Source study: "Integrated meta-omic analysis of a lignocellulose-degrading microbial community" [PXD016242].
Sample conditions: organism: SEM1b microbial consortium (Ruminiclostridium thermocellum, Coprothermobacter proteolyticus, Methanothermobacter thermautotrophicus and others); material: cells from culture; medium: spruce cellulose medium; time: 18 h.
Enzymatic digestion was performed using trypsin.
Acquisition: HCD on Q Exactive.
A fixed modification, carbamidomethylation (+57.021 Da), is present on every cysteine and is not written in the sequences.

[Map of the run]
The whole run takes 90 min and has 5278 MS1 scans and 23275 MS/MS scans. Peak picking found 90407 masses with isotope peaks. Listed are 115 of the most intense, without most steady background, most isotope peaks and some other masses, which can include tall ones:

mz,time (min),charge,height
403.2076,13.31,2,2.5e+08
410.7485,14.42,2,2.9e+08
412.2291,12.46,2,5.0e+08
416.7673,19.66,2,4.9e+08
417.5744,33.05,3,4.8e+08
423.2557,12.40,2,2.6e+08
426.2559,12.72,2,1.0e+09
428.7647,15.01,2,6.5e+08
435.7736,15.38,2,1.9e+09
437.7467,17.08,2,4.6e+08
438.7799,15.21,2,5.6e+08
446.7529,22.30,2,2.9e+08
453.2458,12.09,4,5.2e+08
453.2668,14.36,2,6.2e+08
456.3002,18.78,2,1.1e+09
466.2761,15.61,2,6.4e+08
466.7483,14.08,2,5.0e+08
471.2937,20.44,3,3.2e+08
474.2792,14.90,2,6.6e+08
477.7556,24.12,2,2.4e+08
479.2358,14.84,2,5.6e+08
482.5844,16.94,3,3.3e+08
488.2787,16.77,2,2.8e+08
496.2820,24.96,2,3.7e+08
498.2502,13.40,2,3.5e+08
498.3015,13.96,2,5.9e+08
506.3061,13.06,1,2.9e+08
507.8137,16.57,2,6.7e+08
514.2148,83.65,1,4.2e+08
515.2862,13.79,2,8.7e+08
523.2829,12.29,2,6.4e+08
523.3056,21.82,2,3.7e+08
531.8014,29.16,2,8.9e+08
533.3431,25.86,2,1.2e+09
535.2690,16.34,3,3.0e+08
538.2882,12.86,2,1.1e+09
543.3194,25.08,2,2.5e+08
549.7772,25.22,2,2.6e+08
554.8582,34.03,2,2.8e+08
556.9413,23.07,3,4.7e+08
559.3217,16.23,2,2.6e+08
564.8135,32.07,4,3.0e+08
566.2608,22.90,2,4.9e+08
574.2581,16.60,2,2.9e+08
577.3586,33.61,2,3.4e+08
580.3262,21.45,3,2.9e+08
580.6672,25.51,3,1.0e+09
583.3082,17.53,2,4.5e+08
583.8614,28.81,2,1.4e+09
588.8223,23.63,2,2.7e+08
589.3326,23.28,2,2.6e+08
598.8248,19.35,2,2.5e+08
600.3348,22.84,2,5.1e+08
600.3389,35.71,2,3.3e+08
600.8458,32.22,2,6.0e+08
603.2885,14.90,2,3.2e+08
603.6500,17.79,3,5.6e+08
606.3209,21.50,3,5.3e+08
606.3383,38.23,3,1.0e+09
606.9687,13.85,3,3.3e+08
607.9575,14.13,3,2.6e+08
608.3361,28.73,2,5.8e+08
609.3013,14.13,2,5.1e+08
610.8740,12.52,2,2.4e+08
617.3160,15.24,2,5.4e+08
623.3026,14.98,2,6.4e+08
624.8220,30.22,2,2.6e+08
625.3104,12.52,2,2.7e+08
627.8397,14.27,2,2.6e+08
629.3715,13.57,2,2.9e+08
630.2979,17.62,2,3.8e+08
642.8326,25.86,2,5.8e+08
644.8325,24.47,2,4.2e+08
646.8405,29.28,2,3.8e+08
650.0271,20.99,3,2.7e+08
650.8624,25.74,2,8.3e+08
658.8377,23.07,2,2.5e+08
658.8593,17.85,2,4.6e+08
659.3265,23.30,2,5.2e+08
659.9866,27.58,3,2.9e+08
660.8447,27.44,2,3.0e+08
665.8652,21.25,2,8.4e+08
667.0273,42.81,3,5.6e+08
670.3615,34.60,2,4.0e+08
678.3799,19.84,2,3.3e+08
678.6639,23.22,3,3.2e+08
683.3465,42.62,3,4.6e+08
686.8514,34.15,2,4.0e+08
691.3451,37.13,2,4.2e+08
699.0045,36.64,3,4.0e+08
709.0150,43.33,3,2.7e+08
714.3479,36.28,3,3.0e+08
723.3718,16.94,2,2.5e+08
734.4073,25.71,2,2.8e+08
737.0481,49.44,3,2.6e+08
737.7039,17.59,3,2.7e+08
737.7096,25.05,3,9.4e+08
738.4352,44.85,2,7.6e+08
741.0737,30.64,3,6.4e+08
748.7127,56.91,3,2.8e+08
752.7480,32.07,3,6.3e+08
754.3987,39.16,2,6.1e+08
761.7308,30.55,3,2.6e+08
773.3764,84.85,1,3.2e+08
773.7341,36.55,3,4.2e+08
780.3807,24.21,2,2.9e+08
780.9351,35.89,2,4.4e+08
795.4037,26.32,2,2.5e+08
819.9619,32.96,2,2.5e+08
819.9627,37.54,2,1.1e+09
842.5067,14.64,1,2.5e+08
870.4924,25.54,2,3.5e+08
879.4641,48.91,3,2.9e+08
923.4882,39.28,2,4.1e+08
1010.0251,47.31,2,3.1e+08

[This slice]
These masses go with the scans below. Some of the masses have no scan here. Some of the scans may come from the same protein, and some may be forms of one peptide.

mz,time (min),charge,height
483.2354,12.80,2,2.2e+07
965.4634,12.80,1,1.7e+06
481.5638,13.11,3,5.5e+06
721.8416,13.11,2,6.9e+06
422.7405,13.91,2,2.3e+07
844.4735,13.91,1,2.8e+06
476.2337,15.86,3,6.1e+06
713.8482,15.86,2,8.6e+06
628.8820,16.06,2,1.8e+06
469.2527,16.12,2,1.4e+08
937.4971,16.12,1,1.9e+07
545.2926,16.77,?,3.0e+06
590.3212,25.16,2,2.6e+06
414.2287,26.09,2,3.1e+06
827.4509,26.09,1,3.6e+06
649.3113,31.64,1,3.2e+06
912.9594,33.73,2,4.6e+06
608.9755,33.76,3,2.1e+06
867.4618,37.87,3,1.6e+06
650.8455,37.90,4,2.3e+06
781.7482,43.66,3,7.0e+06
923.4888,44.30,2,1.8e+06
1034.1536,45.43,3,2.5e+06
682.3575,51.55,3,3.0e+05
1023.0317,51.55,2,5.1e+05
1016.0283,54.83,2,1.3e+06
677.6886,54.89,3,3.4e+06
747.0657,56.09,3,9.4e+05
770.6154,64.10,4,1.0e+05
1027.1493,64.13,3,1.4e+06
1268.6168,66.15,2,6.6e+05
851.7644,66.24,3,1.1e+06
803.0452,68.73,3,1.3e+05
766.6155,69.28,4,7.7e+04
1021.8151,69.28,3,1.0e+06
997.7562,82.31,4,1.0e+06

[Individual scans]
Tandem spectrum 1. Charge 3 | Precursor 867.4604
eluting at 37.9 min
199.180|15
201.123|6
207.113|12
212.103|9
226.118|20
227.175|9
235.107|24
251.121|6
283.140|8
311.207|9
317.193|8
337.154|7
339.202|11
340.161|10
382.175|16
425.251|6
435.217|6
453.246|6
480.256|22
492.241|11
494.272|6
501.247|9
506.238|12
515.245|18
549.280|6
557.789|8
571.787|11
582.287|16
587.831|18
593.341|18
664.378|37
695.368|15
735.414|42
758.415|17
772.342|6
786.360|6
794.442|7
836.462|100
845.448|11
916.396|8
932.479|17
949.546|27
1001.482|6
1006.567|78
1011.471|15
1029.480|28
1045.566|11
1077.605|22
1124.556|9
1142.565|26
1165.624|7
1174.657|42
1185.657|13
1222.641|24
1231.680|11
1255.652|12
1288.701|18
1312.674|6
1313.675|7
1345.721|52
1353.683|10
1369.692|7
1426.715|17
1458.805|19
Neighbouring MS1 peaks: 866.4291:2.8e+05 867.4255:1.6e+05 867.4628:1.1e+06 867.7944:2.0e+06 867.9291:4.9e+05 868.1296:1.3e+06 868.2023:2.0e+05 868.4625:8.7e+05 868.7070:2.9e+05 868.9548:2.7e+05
Call: EKVHCDFLILGGGPAGLTAAIYAAR (99%)
Annotated peaks: y8 (836.462), y10 (1006.567), y15 (1345.721), y12 (1174.657), y7 (735.414), y6 (664.378), b8 (1029.480), y9 (949.546), b9 (1142.565), internal-YA (235.107), y4 (480.256), y11 (1077.605), internal-GPA (226.118), y16 (1458.805), y5 (593.341), b8 2+ (515.245), y12 2+ (587.831), y14 (1288.701), b13 (1426.715), b8-H2O (1011.471), internal-LI-CO (199.180), b10 (1255.652), internal-YA-CO (207.113), b8-H2O 2+ (506.238), b9 2+ (571.787), y13 (1231.680), b3-H2O (339.202), internal-LI (227.175), b9-H2O (1124.556), internal-GGP (212.103), y3 (317.193), internal-GGPA (283.140), b7 (916.396), b12 (1369.692), b11 M+1 (1313.675), b11 (1312.674), b4 (494.272), a8 (1001.482)

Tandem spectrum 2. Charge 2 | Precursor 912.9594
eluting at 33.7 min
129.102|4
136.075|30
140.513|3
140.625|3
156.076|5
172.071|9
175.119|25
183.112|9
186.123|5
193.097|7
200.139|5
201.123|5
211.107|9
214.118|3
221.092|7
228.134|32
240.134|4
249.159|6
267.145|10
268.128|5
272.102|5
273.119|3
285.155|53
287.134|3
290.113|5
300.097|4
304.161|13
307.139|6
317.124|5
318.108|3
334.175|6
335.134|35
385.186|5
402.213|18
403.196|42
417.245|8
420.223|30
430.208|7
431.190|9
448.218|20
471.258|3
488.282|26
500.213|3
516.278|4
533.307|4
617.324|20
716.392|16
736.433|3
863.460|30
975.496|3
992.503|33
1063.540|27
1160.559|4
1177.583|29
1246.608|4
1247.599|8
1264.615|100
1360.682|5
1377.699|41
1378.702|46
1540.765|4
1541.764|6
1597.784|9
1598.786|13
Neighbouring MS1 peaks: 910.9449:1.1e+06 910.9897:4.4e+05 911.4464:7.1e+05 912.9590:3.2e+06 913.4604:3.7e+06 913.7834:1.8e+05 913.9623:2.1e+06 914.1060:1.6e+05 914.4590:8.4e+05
Call: LNGYISNAEFVEAIER (99%)
Annotated peaks: y11 (1264.615), b3 (285.155), y12 M+1 (1378.702), y12 (1377.699), internal-NGY (335.134), y8 (992.503), b2 (228.134), a4 (420.223), y7 (863.460), imm(Y) (136.075), y10 (1177.583), y9 (1063.540), y4 (488.282), y1 (175.119), y5 (617.324), b4 (448.218), y6 (716.392), y2 (304.161), y14 M+1 (1598.786), b3-H2O (267.145), internal-NG (172.071), y14 (1597.784), b2-NH3 (211.107), b4-NH3 (431.190), internal-IS-H2O (183.112), y3 (417.245), y11-NH3 (1247.599), b4-H2O (430.208), internal-GY (221.092), internal-GY-CO (193.097), internal-GYI (334.175), y13 M+1 (1541.764), a2 (200.139), y12-NH3 (1360.682), internal-IS (201.123), b3-NH3 (268.128), y13 (1540.765), y11-H2O (1246.608), y10-NH3 (1160.559), y4-NH3 (471.258), y2-NH3 (287.134), internal-SNA (273.119)

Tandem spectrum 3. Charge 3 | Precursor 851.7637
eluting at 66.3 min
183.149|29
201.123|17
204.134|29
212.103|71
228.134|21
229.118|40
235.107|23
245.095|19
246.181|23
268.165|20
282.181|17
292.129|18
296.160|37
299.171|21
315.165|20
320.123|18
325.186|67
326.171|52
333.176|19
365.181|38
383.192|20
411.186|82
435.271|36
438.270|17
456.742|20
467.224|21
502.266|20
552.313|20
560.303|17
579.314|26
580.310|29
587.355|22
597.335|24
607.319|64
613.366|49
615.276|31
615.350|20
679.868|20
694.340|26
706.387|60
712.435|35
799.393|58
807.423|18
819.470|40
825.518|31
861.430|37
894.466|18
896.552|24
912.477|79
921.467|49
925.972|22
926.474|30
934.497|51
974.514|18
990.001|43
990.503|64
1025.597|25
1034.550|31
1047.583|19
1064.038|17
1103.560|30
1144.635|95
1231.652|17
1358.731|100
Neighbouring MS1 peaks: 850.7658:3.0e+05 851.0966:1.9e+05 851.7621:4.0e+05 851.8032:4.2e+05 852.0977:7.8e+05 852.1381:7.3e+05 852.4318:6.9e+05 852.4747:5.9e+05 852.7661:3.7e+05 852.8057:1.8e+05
Call: QALDFGAYIDDLKEISDVNLEGK (90%)
Annotated peaks: b4-NH3 (411.186), y18 2+ M+1 (990.503), y11-H2O 2+ (607.319), y18 2+ (990.001), y8 (861.430), b3-NH3 (296.160), b6-NH3 (615.276), y10 (1103.560), y16 2+ M+1 (926.474), y2 (204.134), y16 2+ (925.972), y3-H2O (315.165), y3 (333.176), internal-DFG (320.123), y9 (974.514), internal-GAY (292.129), y11 (1231.652), y5 (560.303)
Another precursor seems to contribute: ITIEGEEEQVSQALEAIVPLVER/3 at m/z 851.46, with y5 (613.366), y6 (712.435), y7 (825.518), y8 (896.552), y9 (1025.597)

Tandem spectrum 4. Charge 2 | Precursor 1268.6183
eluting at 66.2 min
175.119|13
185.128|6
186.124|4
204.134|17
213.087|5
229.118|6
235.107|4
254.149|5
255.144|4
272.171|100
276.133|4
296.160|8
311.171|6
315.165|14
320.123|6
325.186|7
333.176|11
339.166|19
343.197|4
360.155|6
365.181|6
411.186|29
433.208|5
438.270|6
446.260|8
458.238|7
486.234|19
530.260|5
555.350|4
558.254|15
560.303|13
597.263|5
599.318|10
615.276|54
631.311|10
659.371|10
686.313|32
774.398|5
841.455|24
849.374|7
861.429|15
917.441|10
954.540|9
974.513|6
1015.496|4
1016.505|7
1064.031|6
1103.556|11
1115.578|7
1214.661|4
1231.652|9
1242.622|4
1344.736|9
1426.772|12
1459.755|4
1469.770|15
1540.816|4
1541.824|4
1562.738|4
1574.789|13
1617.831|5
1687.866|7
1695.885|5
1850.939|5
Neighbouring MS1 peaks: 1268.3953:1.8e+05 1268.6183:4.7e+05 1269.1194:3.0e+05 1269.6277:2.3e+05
Against scan 3, this peptide measures about 17.05 Da lighter. Recurring here: scan 3's y2, y3, y5, y8, y9, y10 and y11.
Call: [Gln->pyro-Glu]-QALDFGAYIDDLKEISDVNLEGK (90%)
Annotated peaks: b6 (615.276), b7 (686.313), b4 (411.186), y2 (204.134), y8 (861.429), b5 (558.254), y3-H2O (315.165), y14 (1574.789), y5 (560.303), y10 (1103.556), y3 (333.176), y6 (659.371), y11 (1231.652), y12 (1344.736), b3 (296.160), y4 (446.260), b8 (849.374), y15 (1687.866), y9 (974.513), internal-DFG (320.123), internal-AL (185.128), internal-LD (229.118), y16 (1850.939), internal-LDFG (433.208), y7 (774.398), a5 (530.260), b6-H2O (597.263), b14 (1562.738), y13 (1459.755), internal-AY (235.107), y2-H2O (186.124), internal-FGA (276.133)

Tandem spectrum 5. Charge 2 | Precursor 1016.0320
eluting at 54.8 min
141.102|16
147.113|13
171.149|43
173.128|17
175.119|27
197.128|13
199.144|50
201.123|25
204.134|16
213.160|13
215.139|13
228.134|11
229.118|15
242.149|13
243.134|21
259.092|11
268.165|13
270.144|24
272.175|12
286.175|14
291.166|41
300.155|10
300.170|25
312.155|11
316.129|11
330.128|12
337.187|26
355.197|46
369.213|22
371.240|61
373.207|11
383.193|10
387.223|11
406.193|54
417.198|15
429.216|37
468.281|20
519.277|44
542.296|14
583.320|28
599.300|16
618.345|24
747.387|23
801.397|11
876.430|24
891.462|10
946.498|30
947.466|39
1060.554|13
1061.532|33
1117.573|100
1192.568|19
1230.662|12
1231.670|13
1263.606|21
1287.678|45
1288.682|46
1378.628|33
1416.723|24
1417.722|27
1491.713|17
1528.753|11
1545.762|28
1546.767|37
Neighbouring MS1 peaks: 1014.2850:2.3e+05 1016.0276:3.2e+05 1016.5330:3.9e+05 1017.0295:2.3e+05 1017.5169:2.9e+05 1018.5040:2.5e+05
Call: VVSSIEEGIGLAEEVIDSGK (99%)
Annotated peaks: y11 (1117.573), y4 (406.193), b2 (199.144), b4-H2O (355.197), y13 M+1 (1288.682), y13 (1287.678), y5 (519.277), a2 (171.149), y3 (291.166), y9 (947.466), y15 M+1 (1546.767), y15 (1545.762), y14 M+1 (1417.722), internal-SI (201.123), y6 (618.345), y8 (876.430), y14 (1416.723), y7 (747.387), internal-IE (243.134), b5-H2O (468.281), internal-SI-CO (173.128), y2 (204.134), internal-EV (229.118), internal-SSIE (417.198), b3 (286.175), y1 (147.113), internal-VI (213.160), internal-IE-CO (215.139), y12 M+1 (1231.670), y10 (1060.554), internal-GLA (242.149), b3-H2O (268.165), y12 (1230.662), internal-AEE (330.128), b4 (373.207), internal-EE (259.092), b8 (801.397), internal-GIG (228.134), internal-VSSI (387.223), internal-EGI (300.155)

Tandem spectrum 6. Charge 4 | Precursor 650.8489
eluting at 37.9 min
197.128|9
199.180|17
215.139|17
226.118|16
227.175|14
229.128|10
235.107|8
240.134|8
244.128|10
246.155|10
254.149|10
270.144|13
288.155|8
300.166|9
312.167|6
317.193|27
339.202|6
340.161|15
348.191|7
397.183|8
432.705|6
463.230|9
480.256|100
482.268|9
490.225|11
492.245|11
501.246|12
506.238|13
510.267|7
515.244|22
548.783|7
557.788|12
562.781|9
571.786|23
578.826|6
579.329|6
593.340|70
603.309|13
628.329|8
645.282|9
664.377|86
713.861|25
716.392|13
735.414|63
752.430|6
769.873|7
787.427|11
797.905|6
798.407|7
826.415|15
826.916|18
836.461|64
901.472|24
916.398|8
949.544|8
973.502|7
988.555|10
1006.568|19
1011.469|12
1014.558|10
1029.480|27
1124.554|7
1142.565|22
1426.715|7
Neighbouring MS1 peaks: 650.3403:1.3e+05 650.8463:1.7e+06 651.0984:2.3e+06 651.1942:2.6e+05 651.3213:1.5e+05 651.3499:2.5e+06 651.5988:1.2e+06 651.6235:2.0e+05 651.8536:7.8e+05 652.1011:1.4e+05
Same neutral mass as scan 1, in a different charge state and at about the same time. The peaks in common include scan 1's y3, y4, y5, y6, y7, y8, y9 and y10.
Call: EKVHCDFLILGGGPAGLTAAIYAAR (99%)
Annotated peaks: y4 (480.256), y6 (664.377), y5 (593.340), y8 (836.461), y7 (735.414), y3 (317.193), b8 (1029.480), b13 2+ (713.861), b9 2+ (571.786), b8 2+ (515.244), b9 (1142.565), y10 (1006.568), b16 2+ M+1 (826.916), internal-LT (215.139), internal-LI-CO (199.180), internal-GPA (226.118), b16 2+ (826.415), internal-LI (227.175), b8-H2O 2+ (506.238), b8-H2O (1011.469), internal-TAA (244.128), y2 (246.155), y10-H2O (988.555), y2-NH3 (229.128), y3-NH3 (300.166), y4-NH3 (463.230), b9-H2O 2+ (562.781), internal-LT-H2O (197.128), y9 (949.544), internal-YA (235.107), b10 2+ (628.329), b2-H2O (240.134), b7 (916.398), internal-AIY (348.191), b9-H2O (1124.554), b13 (1426.715), b15 2+ M+1 (798.407), y12-H2O 2+ M+1 (579.329), y12-H2O 2+ (578.826), b15 2+ (797.905), b3-H2O (339.202)
Another precursor seems to contribute: SSLLNAILGEER/2 at m/z 651.36, with b3 (288.155), y4 (490.225), y5 (603.309), y6 (716.392), y7 (787.427), y8 (901.472), y9 (1014.558)

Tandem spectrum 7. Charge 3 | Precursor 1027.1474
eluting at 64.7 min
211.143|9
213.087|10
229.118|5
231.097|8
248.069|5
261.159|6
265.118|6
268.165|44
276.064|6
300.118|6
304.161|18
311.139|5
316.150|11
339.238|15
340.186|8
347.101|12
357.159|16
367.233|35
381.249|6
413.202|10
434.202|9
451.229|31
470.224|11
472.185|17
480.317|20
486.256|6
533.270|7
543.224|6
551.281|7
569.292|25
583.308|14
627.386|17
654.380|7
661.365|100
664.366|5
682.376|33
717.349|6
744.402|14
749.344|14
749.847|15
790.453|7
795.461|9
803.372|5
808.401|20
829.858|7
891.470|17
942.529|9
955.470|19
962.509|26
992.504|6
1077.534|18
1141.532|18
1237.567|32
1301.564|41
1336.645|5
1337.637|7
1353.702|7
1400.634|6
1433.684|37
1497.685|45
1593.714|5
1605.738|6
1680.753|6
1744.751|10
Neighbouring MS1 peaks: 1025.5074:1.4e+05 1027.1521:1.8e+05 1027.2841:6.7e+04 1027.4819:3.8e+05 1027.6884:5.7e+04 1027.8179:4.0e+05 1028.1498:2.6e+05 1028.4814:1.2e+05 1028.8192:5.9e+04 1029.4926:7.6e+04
Call: SDIPVAVLFYTESCPVCDAFM[Oxidation]PIFER (99%)
Annotated peaks: y5 (661.365), y12 (1497.685), internal-PVA (268.165), y10 (1301.564), y12-CH4SO (1433.684), internal-PVAV (367.233), b7 (682.376), y10-CH4SO (1237.567), y3 (451.229), y8-CH4SO (962.509), y6 (808.401), internal-PVAVL (480.317), y7 (955.470), y9 (1141.532), y2 (304.161), y9-CH4SO (1077.534), internal-PVAVLF (627.386), y7-CH4SO (891.470), internal-PVCD (472.185), internal-CPV (357.159), y12 2+ M+1 (749.847), y12 2+ (749.344), y6-CH4SO (744.402), b6 (583.308), internal-CDA (347.101), b3 (316.150), internal-TE-H2O (213.087), b4 (413.202), y14 (1744.751), y3-NH3 (434.202), b9 (942.529), b8 (795.461), internal-IP (211.143), internal-TE (231.097), a7 (654.380), y14-CH4SO (1680.753), internal-CD (276.064), internal-PVCDA (543.224), internal-IPVA (381.249), y11 (1400.634), internal-YT (265.118), internal-LF (261.159), y12-CH4SO 2+ (717.349), internal-FY (311.139), b7-H2O (664.366), y13-CH4SO (1593.714), internal-DI (229.118), internal-SC (248.069)

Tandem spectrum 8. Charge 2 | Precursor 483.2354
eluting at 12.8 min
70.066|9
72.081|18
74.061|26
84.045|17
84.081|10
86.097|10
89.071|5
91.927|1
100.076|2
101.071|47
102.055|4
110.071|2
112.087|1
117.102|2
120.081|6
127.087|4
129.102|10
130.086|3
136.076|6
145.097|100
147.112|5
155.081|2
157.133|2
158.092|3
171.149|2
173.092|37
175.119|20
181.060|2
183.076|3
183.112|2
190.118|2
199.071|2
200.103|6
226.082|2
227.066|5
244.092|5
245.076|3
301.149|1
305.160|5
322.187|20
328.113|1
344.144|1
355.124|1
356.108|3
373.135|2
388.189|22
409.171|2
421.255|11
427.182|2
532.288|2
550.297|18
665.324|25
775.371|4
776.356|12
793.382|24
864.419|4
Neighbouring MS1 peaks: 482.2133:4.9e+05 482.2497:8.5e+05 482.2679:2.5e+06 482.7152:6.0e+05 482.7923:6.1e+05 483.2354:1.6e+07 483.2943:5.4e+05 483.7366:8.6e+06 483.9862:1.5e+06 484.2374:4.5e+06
Call: TAQDEVFR (90%)
Annotated peaks: a2 (145.097), imm(Q) (101.071), b2 (173.092), a1 (74.061), y5 (665.324), y6 (793.382), y6-H2O 2+ (388.189), y2 (322.187), y1 (175.119), y4 (550.297), imm(V) (72.081), imm(E-H2O) (84.045), y6-NH3 (776.356), y3 (421.255), imm(F) (120.081), internal-AQ (200.103), y2-NH3 (305.160), internal-QD (244.092), internal-DE-H2O (227.066), imm(E) (102.055), y7 (864.419), y6-H2O (775.371), internal-DE (245.076), y1-NH3 (158.092), b2-H2O (155.081), y4-H2O (532.288), internal-QDE (373.135), internal-DEV (344.144), internal-QDE-H2O (355.124), imm(R-NH3) (112.087), b3 (301.149)

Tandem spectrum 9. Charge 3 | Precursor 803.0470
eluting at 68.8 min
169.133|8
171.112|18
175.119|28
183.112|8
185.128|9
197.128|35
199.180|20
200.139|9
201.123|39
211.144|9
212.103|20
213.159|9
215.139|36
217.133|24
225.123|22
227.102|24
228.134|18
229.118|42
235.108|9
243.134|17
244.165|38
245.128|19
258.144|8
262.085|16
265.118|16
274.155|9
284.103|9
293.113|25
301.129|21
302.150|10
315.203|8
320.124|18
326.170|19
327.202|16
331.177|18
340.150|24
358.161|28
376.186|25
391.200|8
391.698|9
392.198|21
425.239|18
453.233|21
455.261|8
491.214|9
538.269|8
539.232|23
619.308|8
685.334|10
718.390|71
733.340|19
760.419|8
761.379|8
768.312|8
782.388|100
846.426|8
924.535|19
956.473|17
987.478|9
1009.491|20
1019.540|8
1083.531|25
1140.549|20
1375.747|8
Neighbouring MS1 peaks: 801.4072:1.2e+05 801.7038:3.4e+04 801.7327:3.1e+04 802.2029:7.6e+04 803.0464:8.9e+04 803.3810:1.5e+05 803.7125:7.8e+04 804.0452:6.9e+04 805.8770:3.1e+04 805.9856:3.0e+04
Call: ELDLFDIYEEGPGFPFFM[Oxidation]PK (99%)
Annotated peaks: y6 (782.388), y6-CH4SO (718.390), y2 (244.165), a2 (215.139), b3 (358.161), internal-DLF (376.186), y9 (1083.531), b3-H2O (340.150), internal-PFFM[Oxidation] (539.232), b2-H2O (225.123), b4-H2O (453.233), internal-FPF (392.198), internal-GPG (212.103), y10 (1140.549), b8 (1009.491), b6 (733.340), b2 (243.134), y3-CH4SO (327.202), y5 (685.334), internal-PGF (302.150), y6 2+ (391.698), internal-DLFD (491.214), y3 (391.200), y9-CH4SO (1019.540), b7 (846.426), y4 (538.269)

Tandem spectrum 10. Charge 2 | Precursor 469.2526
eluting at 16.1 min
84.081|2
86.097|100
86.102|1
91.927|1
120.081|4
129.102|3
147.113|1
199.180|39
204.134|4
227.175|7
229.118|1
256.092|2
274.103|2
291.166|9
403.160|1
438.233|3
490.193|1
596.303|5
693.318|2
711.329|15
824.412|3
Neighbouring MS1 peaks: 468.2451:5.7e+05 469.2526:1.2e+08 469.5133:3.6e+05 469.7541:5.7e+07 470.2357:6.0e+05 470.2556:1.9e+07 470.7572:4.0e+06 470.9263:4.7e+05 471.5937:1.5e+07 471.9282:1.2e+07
Call: LIDTFGGSK (98%)
Annotated peaks: imm(L/I) (86.097), a2 (199.180), y7 (711.329), y3 (291.166), b2 (227.175), y6 (596.303), imm(F) (120.081), y8 (824.412), y1-H2O (129.102), imm(K-NH3) (84.081), y7-H2O (693.318), y1 (147.113), internal-ID (229.118)

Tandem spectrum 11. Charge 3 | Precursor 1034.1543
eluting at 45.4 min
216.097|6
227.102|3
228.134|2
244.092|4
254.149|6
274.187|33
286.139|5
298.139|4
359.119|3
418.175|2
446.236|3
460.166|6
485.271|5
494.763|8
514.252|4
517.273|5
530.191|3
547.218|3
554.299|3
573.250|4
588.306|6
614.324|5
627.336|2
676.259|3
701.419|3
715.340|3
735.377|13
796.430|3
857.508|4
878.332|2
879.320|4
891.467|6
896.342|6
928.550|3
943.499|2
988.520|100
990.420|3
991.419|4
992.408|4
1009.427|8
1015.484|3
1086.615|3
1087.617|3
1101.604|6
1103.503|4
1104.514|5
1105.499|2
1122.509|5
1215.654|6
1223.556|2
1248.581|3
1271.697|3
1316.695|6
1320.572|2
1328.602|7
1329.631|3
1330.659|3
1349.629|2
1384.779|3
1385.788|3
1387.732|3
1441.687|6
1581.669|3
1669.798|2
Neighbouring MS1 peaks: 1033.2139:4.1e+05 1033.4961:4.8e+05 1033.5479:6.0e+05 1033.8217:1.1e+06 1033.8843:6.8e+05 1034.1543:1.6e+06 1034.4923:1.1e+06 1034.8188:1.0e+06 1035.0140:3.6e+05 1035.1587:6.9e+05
Call: VGM[Oxidation]NEEGYILTNEDMATNIPGVFAAGDVR picked at isotope +1 (98%)
Annotated peaks: y10 (988.520), y2 (274.187), y7 (735.377), b9 (1009.427), y10 2+ (494.763), internal-TN (216.097), y11 (1101.604), y6 (588.306), y13 (1316.695), y9 (891.467), internal-TNED (460.166), internal-PGV (254.149), y12 (1215.654), b8 (896.342), y5 (517.273), b10 (1122.509), internal-NE (244.092), b8-NH3 (879.320), b9-NH3 (992.408), b9-H2O (991.419), b5 (547.218), internal-NED (359.119), y4 (446.236), y14 (1387.732), b14 (1581.669), b6 (676.259), b5-NH3 (530.191), b8-H2O (878.332), b4 (418.175), b12-NH3 (1320.572), b11 (1223.556), internal-NI (228.134)

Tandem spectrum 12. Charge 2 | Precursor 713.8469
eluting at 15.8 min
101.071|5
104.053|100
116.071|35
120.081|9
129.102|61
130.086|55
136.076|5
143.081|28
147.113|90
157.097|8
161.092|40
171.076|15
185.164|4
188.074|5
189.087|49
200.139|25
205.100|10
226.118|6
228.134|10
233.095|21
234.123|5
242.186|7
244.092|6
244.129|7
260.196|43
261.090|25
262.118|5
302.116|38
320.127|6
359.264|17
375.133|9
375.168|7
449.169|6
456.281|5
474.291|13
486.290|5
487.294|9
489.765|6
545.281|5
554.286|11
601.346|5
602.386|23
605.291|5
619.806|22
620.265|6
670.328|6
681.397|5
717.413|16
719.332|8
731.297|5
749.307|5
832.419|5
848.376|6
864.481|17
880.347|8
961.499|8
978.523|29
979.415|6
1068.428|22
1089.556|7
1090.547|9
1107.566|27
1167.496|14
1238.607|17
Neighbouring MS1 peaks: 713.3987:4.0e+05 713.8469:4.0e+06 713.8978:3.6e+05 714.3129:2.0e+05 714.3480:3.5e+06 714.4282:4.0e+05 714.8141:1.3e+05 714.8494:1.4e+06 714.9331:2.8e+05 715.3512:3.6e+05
Call: STMENFDKDVLK (99%)
Annotated peaks: imm(M) (104.053), y1 (147.113), y1-H2O (129.102), y1-NH3 (130.086), b2 (189.087), y2 (260.196), a2 (161.092), b3-H2O (302.116), y8 (978.523), y9 (1107.566), internal-ME (261.090), y5 (602.386), y10 2+ (619.806), b9 (1068.428), internal-TM (233.095), y7 (864.481), y3 (359.264), y10 (1238.607), y6 (717.413), b2-H2O (171.076), b10 (1167.496), y4 (474.291), y9 2+ (554.286), internal-TM-CO (205.100), y9-NH3 (1090.547), internal-MEN (375.133), imm(F) (120.081), y8-NH3 (961.499), y2-H2O (242.186), internal-DK (244.129), y9-H2O (1089.556), y11 2+ (670.328), y8 2+ (489.765), internal-EN (244.092), b3 (320.127), b4 (449.169), y9-H2O 2+ (545.281), y4-H2O (456.281), internal-NF (262.118), internal-NF-CO (234.123)

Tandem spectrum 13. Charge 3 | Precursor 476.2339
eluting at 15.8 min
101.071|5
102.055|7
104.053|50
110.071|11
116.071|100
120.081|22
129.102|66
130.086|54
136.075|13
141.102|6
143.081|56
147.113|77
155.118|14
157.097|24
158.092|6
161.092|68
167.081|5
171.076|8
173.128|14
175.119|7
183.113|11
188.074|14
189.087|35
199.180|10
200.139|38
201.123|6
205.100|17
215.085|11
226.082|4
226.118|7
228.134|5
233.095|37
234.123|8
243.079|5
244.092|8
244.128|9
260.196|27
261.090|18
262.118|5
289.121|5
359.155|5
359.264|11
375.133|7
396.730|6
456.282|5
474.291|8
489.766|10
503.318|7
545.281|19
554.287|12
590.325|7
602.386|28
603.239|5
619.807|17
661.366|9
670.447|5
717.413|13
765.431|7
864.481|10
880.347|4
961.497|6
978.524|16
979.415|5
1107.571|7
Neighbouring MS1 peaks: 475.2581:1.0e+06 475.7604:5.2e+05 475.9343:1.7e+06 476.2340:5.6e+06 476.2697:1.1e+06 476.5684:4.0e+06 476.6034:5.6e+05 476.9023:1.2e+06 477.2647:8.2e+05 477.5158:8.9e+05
Same neutral mass as scan 12, at another charge and at about the same time. Shared peaks include that scan's y5, y6, y7, y8, y8 2+, y9, y9 2+ and y10 2+.
Call: STMENFDKDVLK (99%)
Annotated peaks: y1 (147.113), a2 (161.092), y1-H2O (129.102), y1-NH3 (130.086), imm(M) (104.053), internal-TM (233.095), b2 (189.087), y5 (602.386), y2 (260.196), imm(F) (120.081), y9-H2O 2+ (545.281), internal-ME (261.090), internal-TM-CO (205.100), y10 2+ (619.807), y8 (978.524), y6 (717.413), y9 2+ (554.287), y3 (359.264), internal-TM-H2O (215.085), y8 2+ (489.766), y7 (864.481), internal-DK (244.128), b2-H2O (171.076), y4 (474.291), internal-NF-CO (234.123), internal-EN (244.092), internal-MEN (375.133), imm(E) (102.055), y9 (1107.571), y8-NH3 (961.497), y4-H2O (456.282), internal-ME-H2O (243.079), internal-DKD (359.155), internal-NF (262.118), internal-EN-H2O (226.082)

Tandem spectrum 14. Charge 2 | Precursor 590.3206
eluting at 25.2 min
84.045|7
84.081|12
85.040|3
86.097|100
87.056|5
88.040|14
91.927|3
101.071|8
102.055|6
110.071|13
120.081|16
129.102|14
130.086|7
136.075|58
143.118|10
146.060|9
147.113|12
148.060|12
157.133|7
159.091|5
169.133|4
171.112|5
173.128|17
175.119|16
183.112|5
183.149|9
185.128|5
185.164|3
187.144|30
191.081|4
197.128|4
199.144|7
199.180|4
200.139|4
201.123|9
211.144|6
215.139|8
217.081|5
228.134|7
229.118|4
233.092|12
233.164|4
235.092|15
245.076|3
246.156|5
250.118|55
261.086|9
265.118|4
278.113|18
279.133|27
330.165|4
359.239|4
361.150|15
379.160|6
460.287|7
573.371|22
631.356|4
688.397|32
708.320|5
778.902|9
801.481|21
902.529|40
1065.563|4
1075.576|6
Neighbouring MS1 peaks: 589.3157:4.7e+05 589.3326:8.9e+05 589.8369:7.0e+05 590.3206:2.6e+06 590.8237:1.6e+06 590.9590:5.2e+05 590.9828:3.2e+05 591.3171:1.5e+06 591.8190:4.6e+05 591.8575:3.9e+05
Call: NYTIDLTIAR (99%)
Annotated peaks: imm(L/I) (86.097), imm(Y) (136.075), a2 (250.118), y8 (902.529), y6 (688.397), internal-TI-CO (187.144), y5 (573.371), y7 (801.481), b2 (278.113), y1 (175.119), b3-H2O (361.150), imm(D) (88.040), b2-NH3 (261.086), internal-ID-CO (201.123), internal-TI (215.139), internal-IA-CO (157.133), y4 (460.287), b3 (379.160), a1 (87.056), internal-IA (185.128), y2 (246.156), internal-TID (330.165), internal-TI-H2O (197.128), internal-ID (229.118), internal-YT (265.118), y3 (359.239)

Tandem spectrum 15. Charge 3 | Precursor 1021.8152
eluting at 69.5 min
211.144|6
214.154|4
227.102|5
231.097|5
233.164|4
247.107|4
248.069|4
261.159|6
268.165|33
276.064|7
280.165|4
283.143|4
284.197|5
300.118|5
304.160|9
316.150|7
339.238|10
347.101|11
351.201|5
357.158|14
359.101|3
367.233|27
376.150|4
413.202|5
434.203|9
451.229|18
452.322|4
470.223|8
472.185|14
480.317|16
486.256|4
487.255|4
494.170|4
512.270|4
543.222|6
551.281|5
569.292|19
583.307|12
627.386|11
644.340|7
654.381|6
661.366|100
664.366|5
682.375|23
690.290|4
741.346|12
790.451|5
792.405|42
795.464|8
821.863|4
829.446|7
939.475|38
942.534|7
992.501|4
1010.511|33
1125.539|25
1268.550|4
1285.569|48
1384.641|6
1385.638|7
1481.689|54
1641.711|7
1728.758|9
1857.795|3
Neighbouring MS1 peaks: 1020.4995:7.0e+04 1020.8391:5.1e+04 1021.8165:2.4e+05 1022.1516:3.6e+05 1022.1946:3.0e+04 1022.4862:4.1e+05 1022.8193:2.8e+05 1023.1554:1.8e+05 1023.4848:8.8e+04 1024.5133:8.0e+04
Compared with scan 7, the neutral mass is about 16.00 Da lighter. Shared peaks include scan 7's b4, b6, b7, b8, b9, y2, y3 and y5. Shifted by that mass: scan 7's y6 to 792.405, y7 to 939.475, y9 to 1125.539, y10 to 1285.569, y11 to 1384.641.
Call: SDIPVAVLFYTESCPVCDAFMPIFER (99%)
Annotated peaks: y5 (661.366), y12 (1481.689), y10 (1285.569), y6 (792.405), y7 (939.475), internal-PVA (268.165), y8 (1010.511), internal-PVAV (367.233), y9 (1125.539), b7 (682.375), y3 (451.229), internal-PVAVL (480.317), internal-CPV (357.158), internal-PVCD (472.185), b6 (583.307), y12 2+ (741.346), internal-PVAVLF (627.386), internal-CDA (347.101), y14 (1728.758), y2 (304.160), y3-NH3 (434.203), b8 (795.464), y11 M+1 (1385.638), b3 (316.150), y5-NH3 (644.340), y13 (1641.711), b9 (942.534), internal-CD (276.064), a7 (654.381), internal-PVCDA (543.222), y11 (1384.641), internal-IP (211.144), internal-LF (261.159), b7-H2O (664.366), b4 (413.202), internal-TE (231.097), internal-AVL (284.197), internal-LF-CO (233.164), internal-SC (248.069), y8-H2O (992.501), internal-PIFE (487.255), y10-NH3 (1268.550), internal-CDAF (494.170), internal-PVCDAF (690.290), b5 (512.270), y15 (1857.795)

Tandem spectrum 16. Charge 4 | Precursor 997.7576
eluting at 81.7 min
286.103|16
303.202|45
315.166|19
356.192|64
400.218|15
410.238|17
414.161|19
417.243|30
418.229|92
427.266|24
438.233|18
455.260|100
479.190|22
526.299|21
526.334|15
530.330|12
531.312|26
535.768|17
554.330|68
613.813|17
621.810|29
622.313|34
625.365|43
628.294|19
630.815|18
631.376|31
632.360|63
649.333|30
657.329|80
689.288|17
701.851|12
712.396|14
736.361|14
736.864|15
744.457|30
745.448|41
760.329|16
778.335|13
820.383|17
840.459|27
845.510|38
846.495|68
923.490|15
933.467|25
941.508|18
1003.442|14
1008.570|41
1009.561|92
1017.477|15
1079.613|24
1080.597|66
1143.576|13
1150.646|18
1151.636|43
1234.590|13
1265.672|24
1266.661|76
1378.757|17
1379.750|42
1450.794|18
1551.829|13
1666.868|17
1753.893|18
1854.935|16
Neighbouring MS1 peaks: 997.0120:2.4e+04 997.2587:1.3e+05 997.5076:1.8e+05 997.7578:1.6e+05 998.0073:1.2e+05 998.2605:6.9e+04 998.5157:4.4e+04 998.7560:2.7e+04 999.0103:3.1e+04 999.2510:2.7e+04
Call: none found

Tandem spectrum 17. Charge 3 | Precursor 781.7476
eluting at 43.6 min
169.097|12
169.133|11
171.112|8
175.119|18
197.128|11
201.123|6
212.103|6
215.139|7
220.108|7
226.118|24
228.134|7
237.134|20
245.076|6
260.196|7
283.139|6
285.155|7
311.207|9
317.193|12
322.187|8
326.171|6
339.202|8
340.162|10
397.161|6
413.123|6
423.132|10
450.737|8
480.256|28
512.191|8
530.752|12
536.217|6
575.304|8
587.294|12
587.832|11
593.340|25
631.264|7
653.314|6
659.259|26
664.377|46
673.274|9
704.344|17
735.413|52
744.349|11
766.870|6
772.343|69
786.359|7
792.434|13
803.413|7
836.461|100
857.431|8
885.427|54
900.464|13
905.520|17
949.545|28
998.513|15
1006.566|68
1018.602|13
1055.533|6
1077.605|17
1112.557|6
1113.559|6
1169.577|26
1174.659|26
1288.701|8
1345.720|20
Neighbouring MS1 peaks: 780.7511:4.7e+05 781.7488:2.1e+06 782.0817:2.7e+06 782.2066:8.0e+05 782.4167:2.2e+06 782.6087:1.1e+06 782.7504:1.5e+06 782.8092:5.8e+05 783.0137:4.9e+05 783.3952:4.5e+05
Relative to scan 1, this peptide measures about 257.14 Da lighter. The peaks in common include scan 1's y8, y9, y10, y11, y12, y12 2+, y14 and y15. Moved by the same mass: scan 1's b4 to 237.134 (b2 here), b7 to 659.259 (b5 here), b8 to 772.343 (b6 here), b9 to 885.427 (b7 here), b10 to 998.513 (b8 here).
Call: VHCDFLILGGGPAGLTAAIYAAR (99%)
Annotated peaks: y8 (836.461), b6 (772.343), y10 (1006.566), b7 (885.427), y7 (735.413), y6 (664.377), y9 (949.545), y4 (480.256), y12 (1174.659), b11 (1169.577), b5 (659.259), y5 (593.340), internal-GPA (226.118), y15 (1345.720), b2 (237.134), y1 (175.119), y11 (1077.605), b8 (998.513), internal-PA (169.097), y3 (317.193), a6 (744.349), y12 2+ (587.832), internal-LT-H2O (197.128), internal-CDF (423.132), internal-PAGL (339.202), a7 (857.431), b4 (512.191), internal-LG (171.112), y14 (1288.701), internal-LGG (228.134), a5 (631.264), internal-LGGG (285.155), internal-LT (215.139), internal-GGPA (283.139), internal-GGP (212.103), internal-CDFL (536.217), b3 (397.161), internal-HCD (413.123), b10 M+1 (1113.559), b10 (1112.557), b9 (1055.533)

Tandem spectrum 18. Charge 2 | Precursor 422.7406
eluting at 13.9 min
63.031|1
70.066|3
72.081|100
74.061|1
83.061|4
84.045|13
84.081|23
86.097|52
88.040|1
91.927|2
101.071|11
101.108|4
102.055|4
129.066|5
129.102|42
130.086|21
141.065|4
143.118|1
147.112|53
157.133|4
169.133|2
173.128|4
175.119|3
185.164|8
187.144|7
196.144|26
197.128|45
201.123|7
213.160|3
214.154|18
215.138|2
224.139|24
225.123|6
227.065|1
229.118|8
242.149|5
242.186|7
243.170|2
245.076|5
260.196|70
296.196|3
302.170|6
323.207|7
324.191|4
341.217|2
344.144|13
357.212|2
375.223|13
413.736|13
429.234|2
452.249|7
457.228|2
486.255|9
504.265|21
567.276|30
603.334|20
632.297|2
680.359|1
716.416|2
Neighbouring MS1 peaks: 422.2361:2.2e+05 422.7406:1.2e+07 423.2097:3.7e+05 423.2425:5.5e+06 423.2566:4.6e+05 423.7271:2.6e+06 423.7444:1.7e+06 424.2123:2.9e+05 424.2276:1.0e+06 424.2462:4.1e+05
Call: QLVEDLK (99%)
Annotated peaks: imm(V) (72.081), y2 (260.196), y1 (147.112), imm(L/I) (86.097), y1-H2O (129.102), b5-H2O (567.276), b2-H2O (224.139), imm(K-NH3) (84.081), y1-NH3 (130.086), y4 (504.265), y5 (603.334), a2 (214.154), internal-VED (344.144), y3 (375.223), parent-H2O 2+ (413.736), imm(E-H2O) (84.045), a1 (101.071), y4-H2O (486.255), internal-LV-CO (185.164), internal-VE (229.118), y2-H2O (242.186), internal-VE-CO (201.123), b4-H2O (452.249), b3-H2O (323.207), y5 2+ (302.170), b2-NH3 (225.123), b2 (242.149), internal-ED (245.076), imm(K) (101.108), imm(E) (102.055), b3-NH3 (324.191), internal-LV (213.160), y2-NH3 (243.170), internal-LVED (457.228), y6 (716.416), y3-H2O (357.212), b3 (341.217), b6-H2O (680.359), internal-ED-H2O (227.065), imm(D) (88.040)

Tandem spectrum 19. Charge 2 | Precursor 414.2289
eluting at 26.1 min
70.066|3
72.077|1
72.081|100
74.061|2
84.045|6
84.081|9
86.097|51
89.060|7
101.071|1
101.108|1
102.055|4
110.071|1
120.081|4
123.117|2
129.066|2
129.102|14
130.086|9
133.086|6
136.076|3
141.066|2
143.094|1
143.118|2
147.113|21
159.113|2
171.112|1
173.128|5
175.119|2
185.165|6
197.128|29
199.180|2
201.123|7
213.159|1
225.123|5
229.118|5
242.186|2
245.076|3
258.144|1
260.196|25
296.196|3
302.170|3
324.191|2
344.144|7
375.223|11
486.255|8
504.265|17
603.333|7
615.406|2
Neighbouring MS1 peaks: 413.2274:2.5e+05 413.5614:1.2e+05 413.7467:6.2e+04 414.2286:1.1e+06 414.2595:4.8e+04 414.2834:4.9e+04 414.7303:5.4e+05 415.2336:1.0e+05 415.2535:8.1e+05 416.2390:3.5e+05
Against scan 18, the neutral mass is about 17.02 Da lighter. Recurring here: scan 18's y1, y2, y3, y4, y5 and y5 2+. Moved by the same mass: that scan's b2 to 225.123, b3 to 324.191.
Call: [Gln->pyro-Glu]-QLVEDLK (99%)
Annotated peaks: imm(V) (72.081), imm(L/I) (86.097), a2 (197.128), y2 (260.196), y1 (147.113), y4 (504.265), y1-H2O (129.102), y3 (375.223), y1-NH3 (130.086), imm(K-NH3) (84.081), y4-H2O (486.255), y5 (603.333), internal-VE-CO (201.123), internal-VED (344.144), internal-LV-CO (185.165), a1 (84.045), b2 (225.123), internal-VE (229.118), imm(E) (102.055), a3 (296.196), y5 2+ (302.170), internal-ED (245.076), y2-H2O (242.186), b3 (324.191), imm(Q) (101.071), imm(K) (101.108), internal-LV (213.159)

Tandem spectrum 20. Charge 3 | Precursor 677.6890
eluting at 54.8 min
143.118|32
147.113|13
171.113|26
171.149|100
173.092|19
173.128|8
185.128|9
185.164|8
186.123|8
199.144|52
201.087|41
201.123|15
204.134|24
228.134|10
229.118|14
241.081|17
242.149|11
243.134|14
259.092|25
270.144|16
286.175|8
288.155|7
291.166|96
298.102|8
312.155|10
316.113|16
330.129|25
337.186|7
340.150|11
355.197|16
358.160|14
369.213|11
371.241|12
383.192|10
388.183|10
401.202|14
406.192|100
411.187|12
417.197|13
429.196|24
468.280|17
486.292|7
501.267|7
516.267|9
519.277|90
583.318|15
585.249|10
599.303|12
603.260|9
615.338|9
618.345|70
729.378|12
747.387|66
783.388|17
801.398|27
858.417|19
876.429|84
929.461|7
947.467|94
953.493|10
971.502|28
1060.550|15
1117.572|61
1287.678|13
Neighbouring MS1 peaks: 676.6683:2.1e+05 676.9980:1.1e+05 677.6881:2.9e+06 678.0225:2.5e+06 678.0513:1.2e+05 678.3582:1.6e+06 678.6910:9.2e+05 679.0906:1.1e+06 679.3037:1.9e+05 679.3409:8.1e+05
The same neutral mass as scan 5, at another charge and at about the same time. Recurring here: scan 5's y5, y6, y7, y8, y9, y10, y11 and y13.
Call: VVSSIEEGIGLAEEVIDSGK (99%)
Annotated peaks: y4 (406.192), a2 (171.149), y3 (291.166), y9 (947.467), y5 (519.277), y8 (876.429), y6 (618.345), y7 (747.387), y11 (1117.572), b2 (199.144), internal-AE (201.087), internal-GI-CO (143.118), b10 (971.502), b8 (801.398), internal-GI (171.113), internal-EE (259.092), internal-AEE (330.129), internal-IEEG (429.196), y2 (204.134), internal-AE-CO (173.092), y8-H2O (858.417), internal-EE-H2O (241.081), b8-H2O (783.388), b5-H2O (468.280), internal-EEG (316.113), internal-SSI-H2O (270.144), b4-H2O (355.197), y10 (1060.550), internal-SI (201.123), internal-EEV (358.160), internal-IE (243.134), internal-EV (229.118), y1 (147.113), y13 (1287.678), internal-SSIE (417.197), y7-H2O (729.378), internal-GLA (242.149), internal-EEV-H2O (340.150), b10-H2O (953.493), y4-H2O (388.183), internal-GIG (228.134), b6 (615.338), internal-LA (185.128), internal-EEG-H2O (298.102), b3 (286.175), internal-SI-CO (173.128), y2-H2O (186.123), b5 (486.292), y9-H2O (929.461), internal-SSI (288.155), y5-H2O (501.267)

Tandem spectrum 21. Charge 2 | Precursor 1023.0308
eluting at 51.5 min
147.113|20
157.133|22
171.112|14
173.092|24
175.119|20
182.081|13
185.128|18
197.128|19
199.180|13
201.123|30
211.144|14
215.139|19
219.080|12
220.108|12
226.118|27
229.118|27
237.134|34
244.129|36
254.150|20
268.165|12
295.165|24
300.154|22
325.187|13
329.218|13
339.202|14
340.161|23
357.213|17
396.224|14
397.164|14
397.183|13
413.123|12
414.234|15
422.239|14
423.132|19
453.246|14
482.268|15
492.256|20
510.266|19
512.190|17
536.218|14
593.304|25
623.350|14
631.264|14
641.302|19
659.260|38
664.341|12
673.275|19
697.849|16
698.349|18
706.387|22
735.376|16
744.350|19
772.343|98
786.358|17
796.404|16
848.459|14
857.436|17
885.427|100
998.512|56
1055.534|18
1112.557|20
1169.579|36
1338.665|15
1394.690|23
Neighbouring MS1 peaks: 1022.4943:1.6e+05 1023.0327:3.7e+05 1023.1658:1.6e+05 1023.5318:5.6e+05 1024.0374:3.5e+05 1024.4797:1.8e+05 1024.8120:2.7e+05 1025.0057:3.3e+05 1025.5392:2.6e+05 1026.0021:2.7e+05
Compared with scan 17, the neutral mass is about 298.17 Da lighter. The peaks in common include that scan's b4, b5, b6, b7, b8, b9, b10 and b11. Moved by the same mass: that scan's y4 to 182.081 (y1 here), y5 to 295.165 (y2 here).
Call: VHCDFLILGGGPAGLTAAIY (99%)
Annotated peaks: b7 (885.427), b6 (772.343), b8 (998.512), b5 (659.260), internal-TAA (244.129), b11 (1169.579), b2 (237.134), internal-GPA (226.118), y2 (295.165), b14 (1394.690), b10 (1112.557), a6 (744.350), internal-CDF (423.132), b9 (1055.534), b14 2+ M+1 (698.349), b4 (512.190), internal-LTAA (357.213), a7 (857.436), b14 2+ (697.849), b3 (397.164), internal-CDFL (536.218), internal-PAGL (339.202), a5 (631.264), y1 (182.081), internal-HCD (413.123)

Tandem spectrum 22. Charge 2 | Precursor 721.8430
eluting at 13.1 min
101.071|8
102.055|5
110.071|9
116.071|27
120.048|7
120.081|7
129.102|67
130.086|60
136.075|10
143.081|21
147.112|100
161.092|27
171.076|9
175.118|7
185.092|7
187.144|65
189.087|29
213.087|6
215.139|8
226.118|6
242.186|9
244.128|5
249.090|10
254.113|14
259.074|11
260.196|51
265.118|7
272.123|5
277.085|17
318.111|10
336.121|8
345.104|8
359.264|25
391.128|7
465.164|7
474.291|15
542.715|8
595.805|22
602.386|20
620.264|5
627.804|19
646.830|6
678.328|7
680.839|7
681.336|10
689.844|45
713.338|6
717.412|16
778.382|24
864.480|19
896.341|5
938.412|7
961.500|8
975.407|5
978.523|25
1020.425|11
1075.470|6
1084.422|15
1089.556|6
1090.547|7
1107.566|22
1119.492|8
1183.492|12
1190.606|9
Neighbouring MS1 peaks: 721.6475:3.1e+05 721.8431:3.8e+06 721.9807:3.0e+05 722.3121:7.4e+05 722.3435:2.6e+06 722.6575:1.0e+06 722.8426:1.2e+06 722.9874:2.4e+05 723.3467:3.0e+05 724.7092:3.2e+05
Compared with scan 13, this peptide measures about 15.99 Da heavier. The peaks in common include scan 13's y2, y3, y4, y5, y6, y7, y8 and y9. Moved by the same mass, divided by the ion's charge: scan 13's y10 2+ to 627.804.
Call: STM[Oxidation]ENFDKDVLK (99%)
Annotated peaks: y1 (147.112), y1-H2O (129.102), y1-NH3 (130.086), y2 (260.196), parent-CH4SO 2+ (689.844), b2 (189.087), a2 (161.092), y8 (978.523), y3 (359.264), y10-CH4SO 2+ (595.805), y9 (1107.566), y5 (602.386), y10 2+ (627.804), y7 (864.480), internal-M[Oxidation]E (277.085), y6 (717.412), y4 (474.291), b9 (1084.422), b10 (1183.492), b9-CH4SO (1020.425), internal-M[Oxidation]E-H2O (259.074), b3-H2O (318.111), internal-TM[Oxidation] (249.090), b2-H2O (171.076), y2-H2O (242.186), y10-CH4SO (1190.606), b10-CH4SO (1119.492), b9 2+ (542.715), b3 (336.121), y8-NH3 (961.500), internal-M[Oxidation]EN (391.128), y11 2+ (678.328), y9-NH3 (1090.547), imm(F) (120.081), b4 (465.164), y9-H2O (1089.556), imm(E) (102.055), internal-DK (244.128), b3-CH4SO (272.123)

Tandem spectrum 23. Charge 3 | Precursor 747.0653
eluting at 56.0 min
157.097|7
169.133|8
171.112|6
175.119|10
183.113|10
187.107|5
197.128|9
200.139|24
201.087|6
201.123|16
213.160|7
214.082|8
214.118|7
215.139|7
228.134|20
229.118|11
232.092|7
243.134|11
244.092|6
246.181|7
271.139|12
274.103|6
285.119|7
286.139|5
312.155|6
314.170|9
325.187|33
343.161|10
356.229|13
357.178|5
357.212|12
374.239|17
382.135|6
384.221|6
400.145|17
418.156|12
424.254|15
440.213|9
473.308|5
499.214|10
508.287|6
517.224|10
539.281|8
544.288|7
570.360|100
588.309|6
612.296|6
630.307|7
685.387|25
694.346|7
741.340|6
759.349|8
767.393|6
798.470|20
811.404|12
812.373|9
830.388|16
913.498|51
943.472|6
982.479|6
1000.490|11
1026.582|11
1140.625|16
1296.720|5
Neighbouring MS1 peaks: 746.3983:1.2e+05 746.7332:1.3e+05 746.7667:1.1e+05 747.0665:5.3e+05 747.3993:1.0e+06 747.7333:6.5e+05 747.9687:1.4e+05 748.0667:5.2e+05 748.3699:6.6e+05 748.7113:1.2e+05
Call: SGSADVLEALGVNIDLDPVQVK (99%)
Annotated peaks: y5 (570.360), y8 (913.498), internal-PVQ (325.187), y6 (685.387), internal-NI-CO (200.139), y7 (798.470), internal-NI (228.134), y3 (374.239), b5-H2O (400.145), b9 (830.388), y10 (1140.625), internal-ID-CO (201.123), internal-PVQV (424.254), y3-H2O (356.229), b5 (418.156), y3-NH3 (357.212), internal-GVN (271.139), internal-ID (229.118), y9 (1026.582), internal-LE (243.134), b11 (1000.490), internal-NID (343.161), b6-H2O (499.214), b6 (517.224), b9-H2O (812.373), internal-LEA (314.170), internal-DPVQ (440.213), internal-PV (197.128), b3-H2O (214.082), b8 (759.349), internal-PV-CO (169.133), y2 (246.181), internal-GV (157.097), b7 (630.307), b3 (232.092), internal-VN (214.118), b4-H2O (285.119), internal-VL (213.160), internal-LE-CO (215.139), b10 (943.472), b8-H2O (741.340), internal-EA (201.087), internal-LG (171.112), internal-SAD (274.103), internal-DPV (312.155), b11-H2O (982.479), b7-H2O (612.296), internal-LGVN (384.221), y12 (1296.720), internal-ADV (286.139), y4 (473.308)

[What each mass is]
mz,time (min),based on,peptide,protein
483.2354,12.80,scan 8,TAQDEVFR,Thioredoxin reductase (A3DGT5)
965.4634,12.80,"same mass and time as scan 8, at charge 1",TAQDEVFR,Thioredoxin reductase (A3DGT5)
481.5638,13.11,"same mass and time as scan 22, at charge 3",STM[Oxidation]ENFDKDVLK,Thioredoxin reductase (A3DGT5)
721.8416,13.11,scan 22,STM[Oxidation]ENFDKDVLK,Thioredoxin reductase (A3DGT5)
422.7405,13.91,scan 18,QLVEDLK,Thioredoxin reductase (A3DGT5)
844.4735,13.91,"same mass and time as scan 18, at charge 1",QLVEDLK,Thioredoxin reductase (A3DGT5)
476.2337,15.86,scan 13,STMENFDKDVLK,Thioredoxin reductase (A3DGT5)
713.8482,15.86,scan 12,STMENFDKDVLK,Thioredoxin reductase (A3DGT5)
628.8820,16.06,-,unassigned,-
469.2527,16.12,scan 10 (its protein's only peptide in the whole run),LIDTFGGSK,DNA repair protein RecN (A0A1H3CSW6) (rests on one peptide)
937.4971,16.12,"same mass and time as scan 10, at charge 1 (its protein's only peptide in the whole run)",LIDTFGGSK,DNA repair protein RecN (A0A1H3CSW6) (rests on one peptide)
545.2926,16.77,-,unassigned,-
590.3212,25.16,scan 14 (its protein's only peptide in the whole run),NYTIDLTIAR,hisS (rests on one peptide)
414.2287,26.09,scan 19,[Gln->pyro-Glu]-QLVEDLK,Thioredoxin reductase (A3DGT5)
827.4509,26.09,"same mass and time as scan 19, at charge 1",[Gln->pyro-Glu]-QLVEDLK,Thioredoxin reductase (A3DGT5)
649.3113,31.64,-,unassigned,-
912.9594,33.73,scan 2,LNGYISNAEFVEAIER,Thioredoxin reductase (A3DGT5)
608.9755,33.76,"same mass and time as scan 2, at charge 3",LNGYISNAEFVEAIER,Thioredoxin reductase (A3DGT5)
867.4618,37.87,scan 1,EKVHCDFLILGGGPAGLTAAIYAAR,Thioredoxin reductase (A3DGT5)
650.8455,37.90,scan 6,EKVHCDFLILGGGPAGLTAAIYAAR,Thioredoxin reductase (A3DGT5)
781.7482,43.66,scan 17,VHCDFLILGGGPAGLTAAIYAAR,Thioredoxin reductase (A3DGT5)
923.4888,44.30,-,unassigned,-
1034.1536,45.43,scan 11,VGM[Oxidation]NEEGYILTNEDMATNIPGVFAAGDVR picked at isotope +1,Thioredoxin reductase (A3DGT5)
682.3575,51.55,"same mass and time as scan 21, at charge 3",VHCDFLILGGGPAGLTAAIY,Thioredoxin reductase (A3DGT5)
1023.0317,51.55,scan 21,VHCDFLILGGGPAGLTAAIY,Thioredoxin reductase (A3DGT5)
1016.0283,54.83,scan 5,VVSSIEEGIGLAEEVIDSGK,trpD
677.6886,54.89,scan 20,VVSSIEEGIGLAEEVIDSGK,trpD
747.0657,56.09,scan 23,SGSADVLEALGVNIDLDPVQVK,trpD
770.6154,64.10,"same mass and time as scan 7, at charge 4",SDIPVAVLFYTESCPVCDAFM[Oxidation]PIFER,Thioredoxin reductase (A3DGT5)
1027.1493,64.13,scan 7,SDIPVAVLFYTESCPVCDAFM[Oxidation]PIFER,Thioredoxin reductase (A3DGT5)
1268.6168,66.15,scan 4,[Gln->pyro-Glu]-QALDFGAYIDDLKEISDVNLEGK,Thioredoxin reductase (A3DGT5)
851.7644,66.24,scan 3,QALDFGAYIDDLKEISDVNLEGK,Thioredoxin reductase (A3DGT5)
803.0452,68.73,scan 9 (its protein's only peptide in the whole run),ELDLFDIYEEGPGFPFFM[Oxidation]PK,thrS (rests on one peptide)
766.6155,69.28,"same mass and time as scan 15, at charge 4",SDIPVAVLFYTESCPVCDAFMPIFER,Thioredoxin reductase (A3DGT5)
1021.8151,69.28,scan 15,SDIPVAVLFYTESCPVCDAFMPIFER,Thioredoxin reductase (A3DGT5)
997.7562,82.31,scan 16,unassigned,-

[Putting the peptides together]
- Scans 1, 2, 3, 4, 6, 7, 8, 11, 12, 13, 15, 17, 18, 19, 21 and 22: 10 peptides of Thioredoxin reductase (Cthe_1946, A3DGT5, Acetivibrio thermocellus). These scans cover residues 8-45, 66-72, 92-107, 119-143, 188-210, 303-310 and 369-397 of its 427 residues.
- Scans 5, 20 and 23: 2 peptides of Anthranilate phosphoribosyltransferase (trpD, A3DDS8, Acetivibrio thermocellus). These scans cover residues 118-139 and 303-322 of its 345 residues.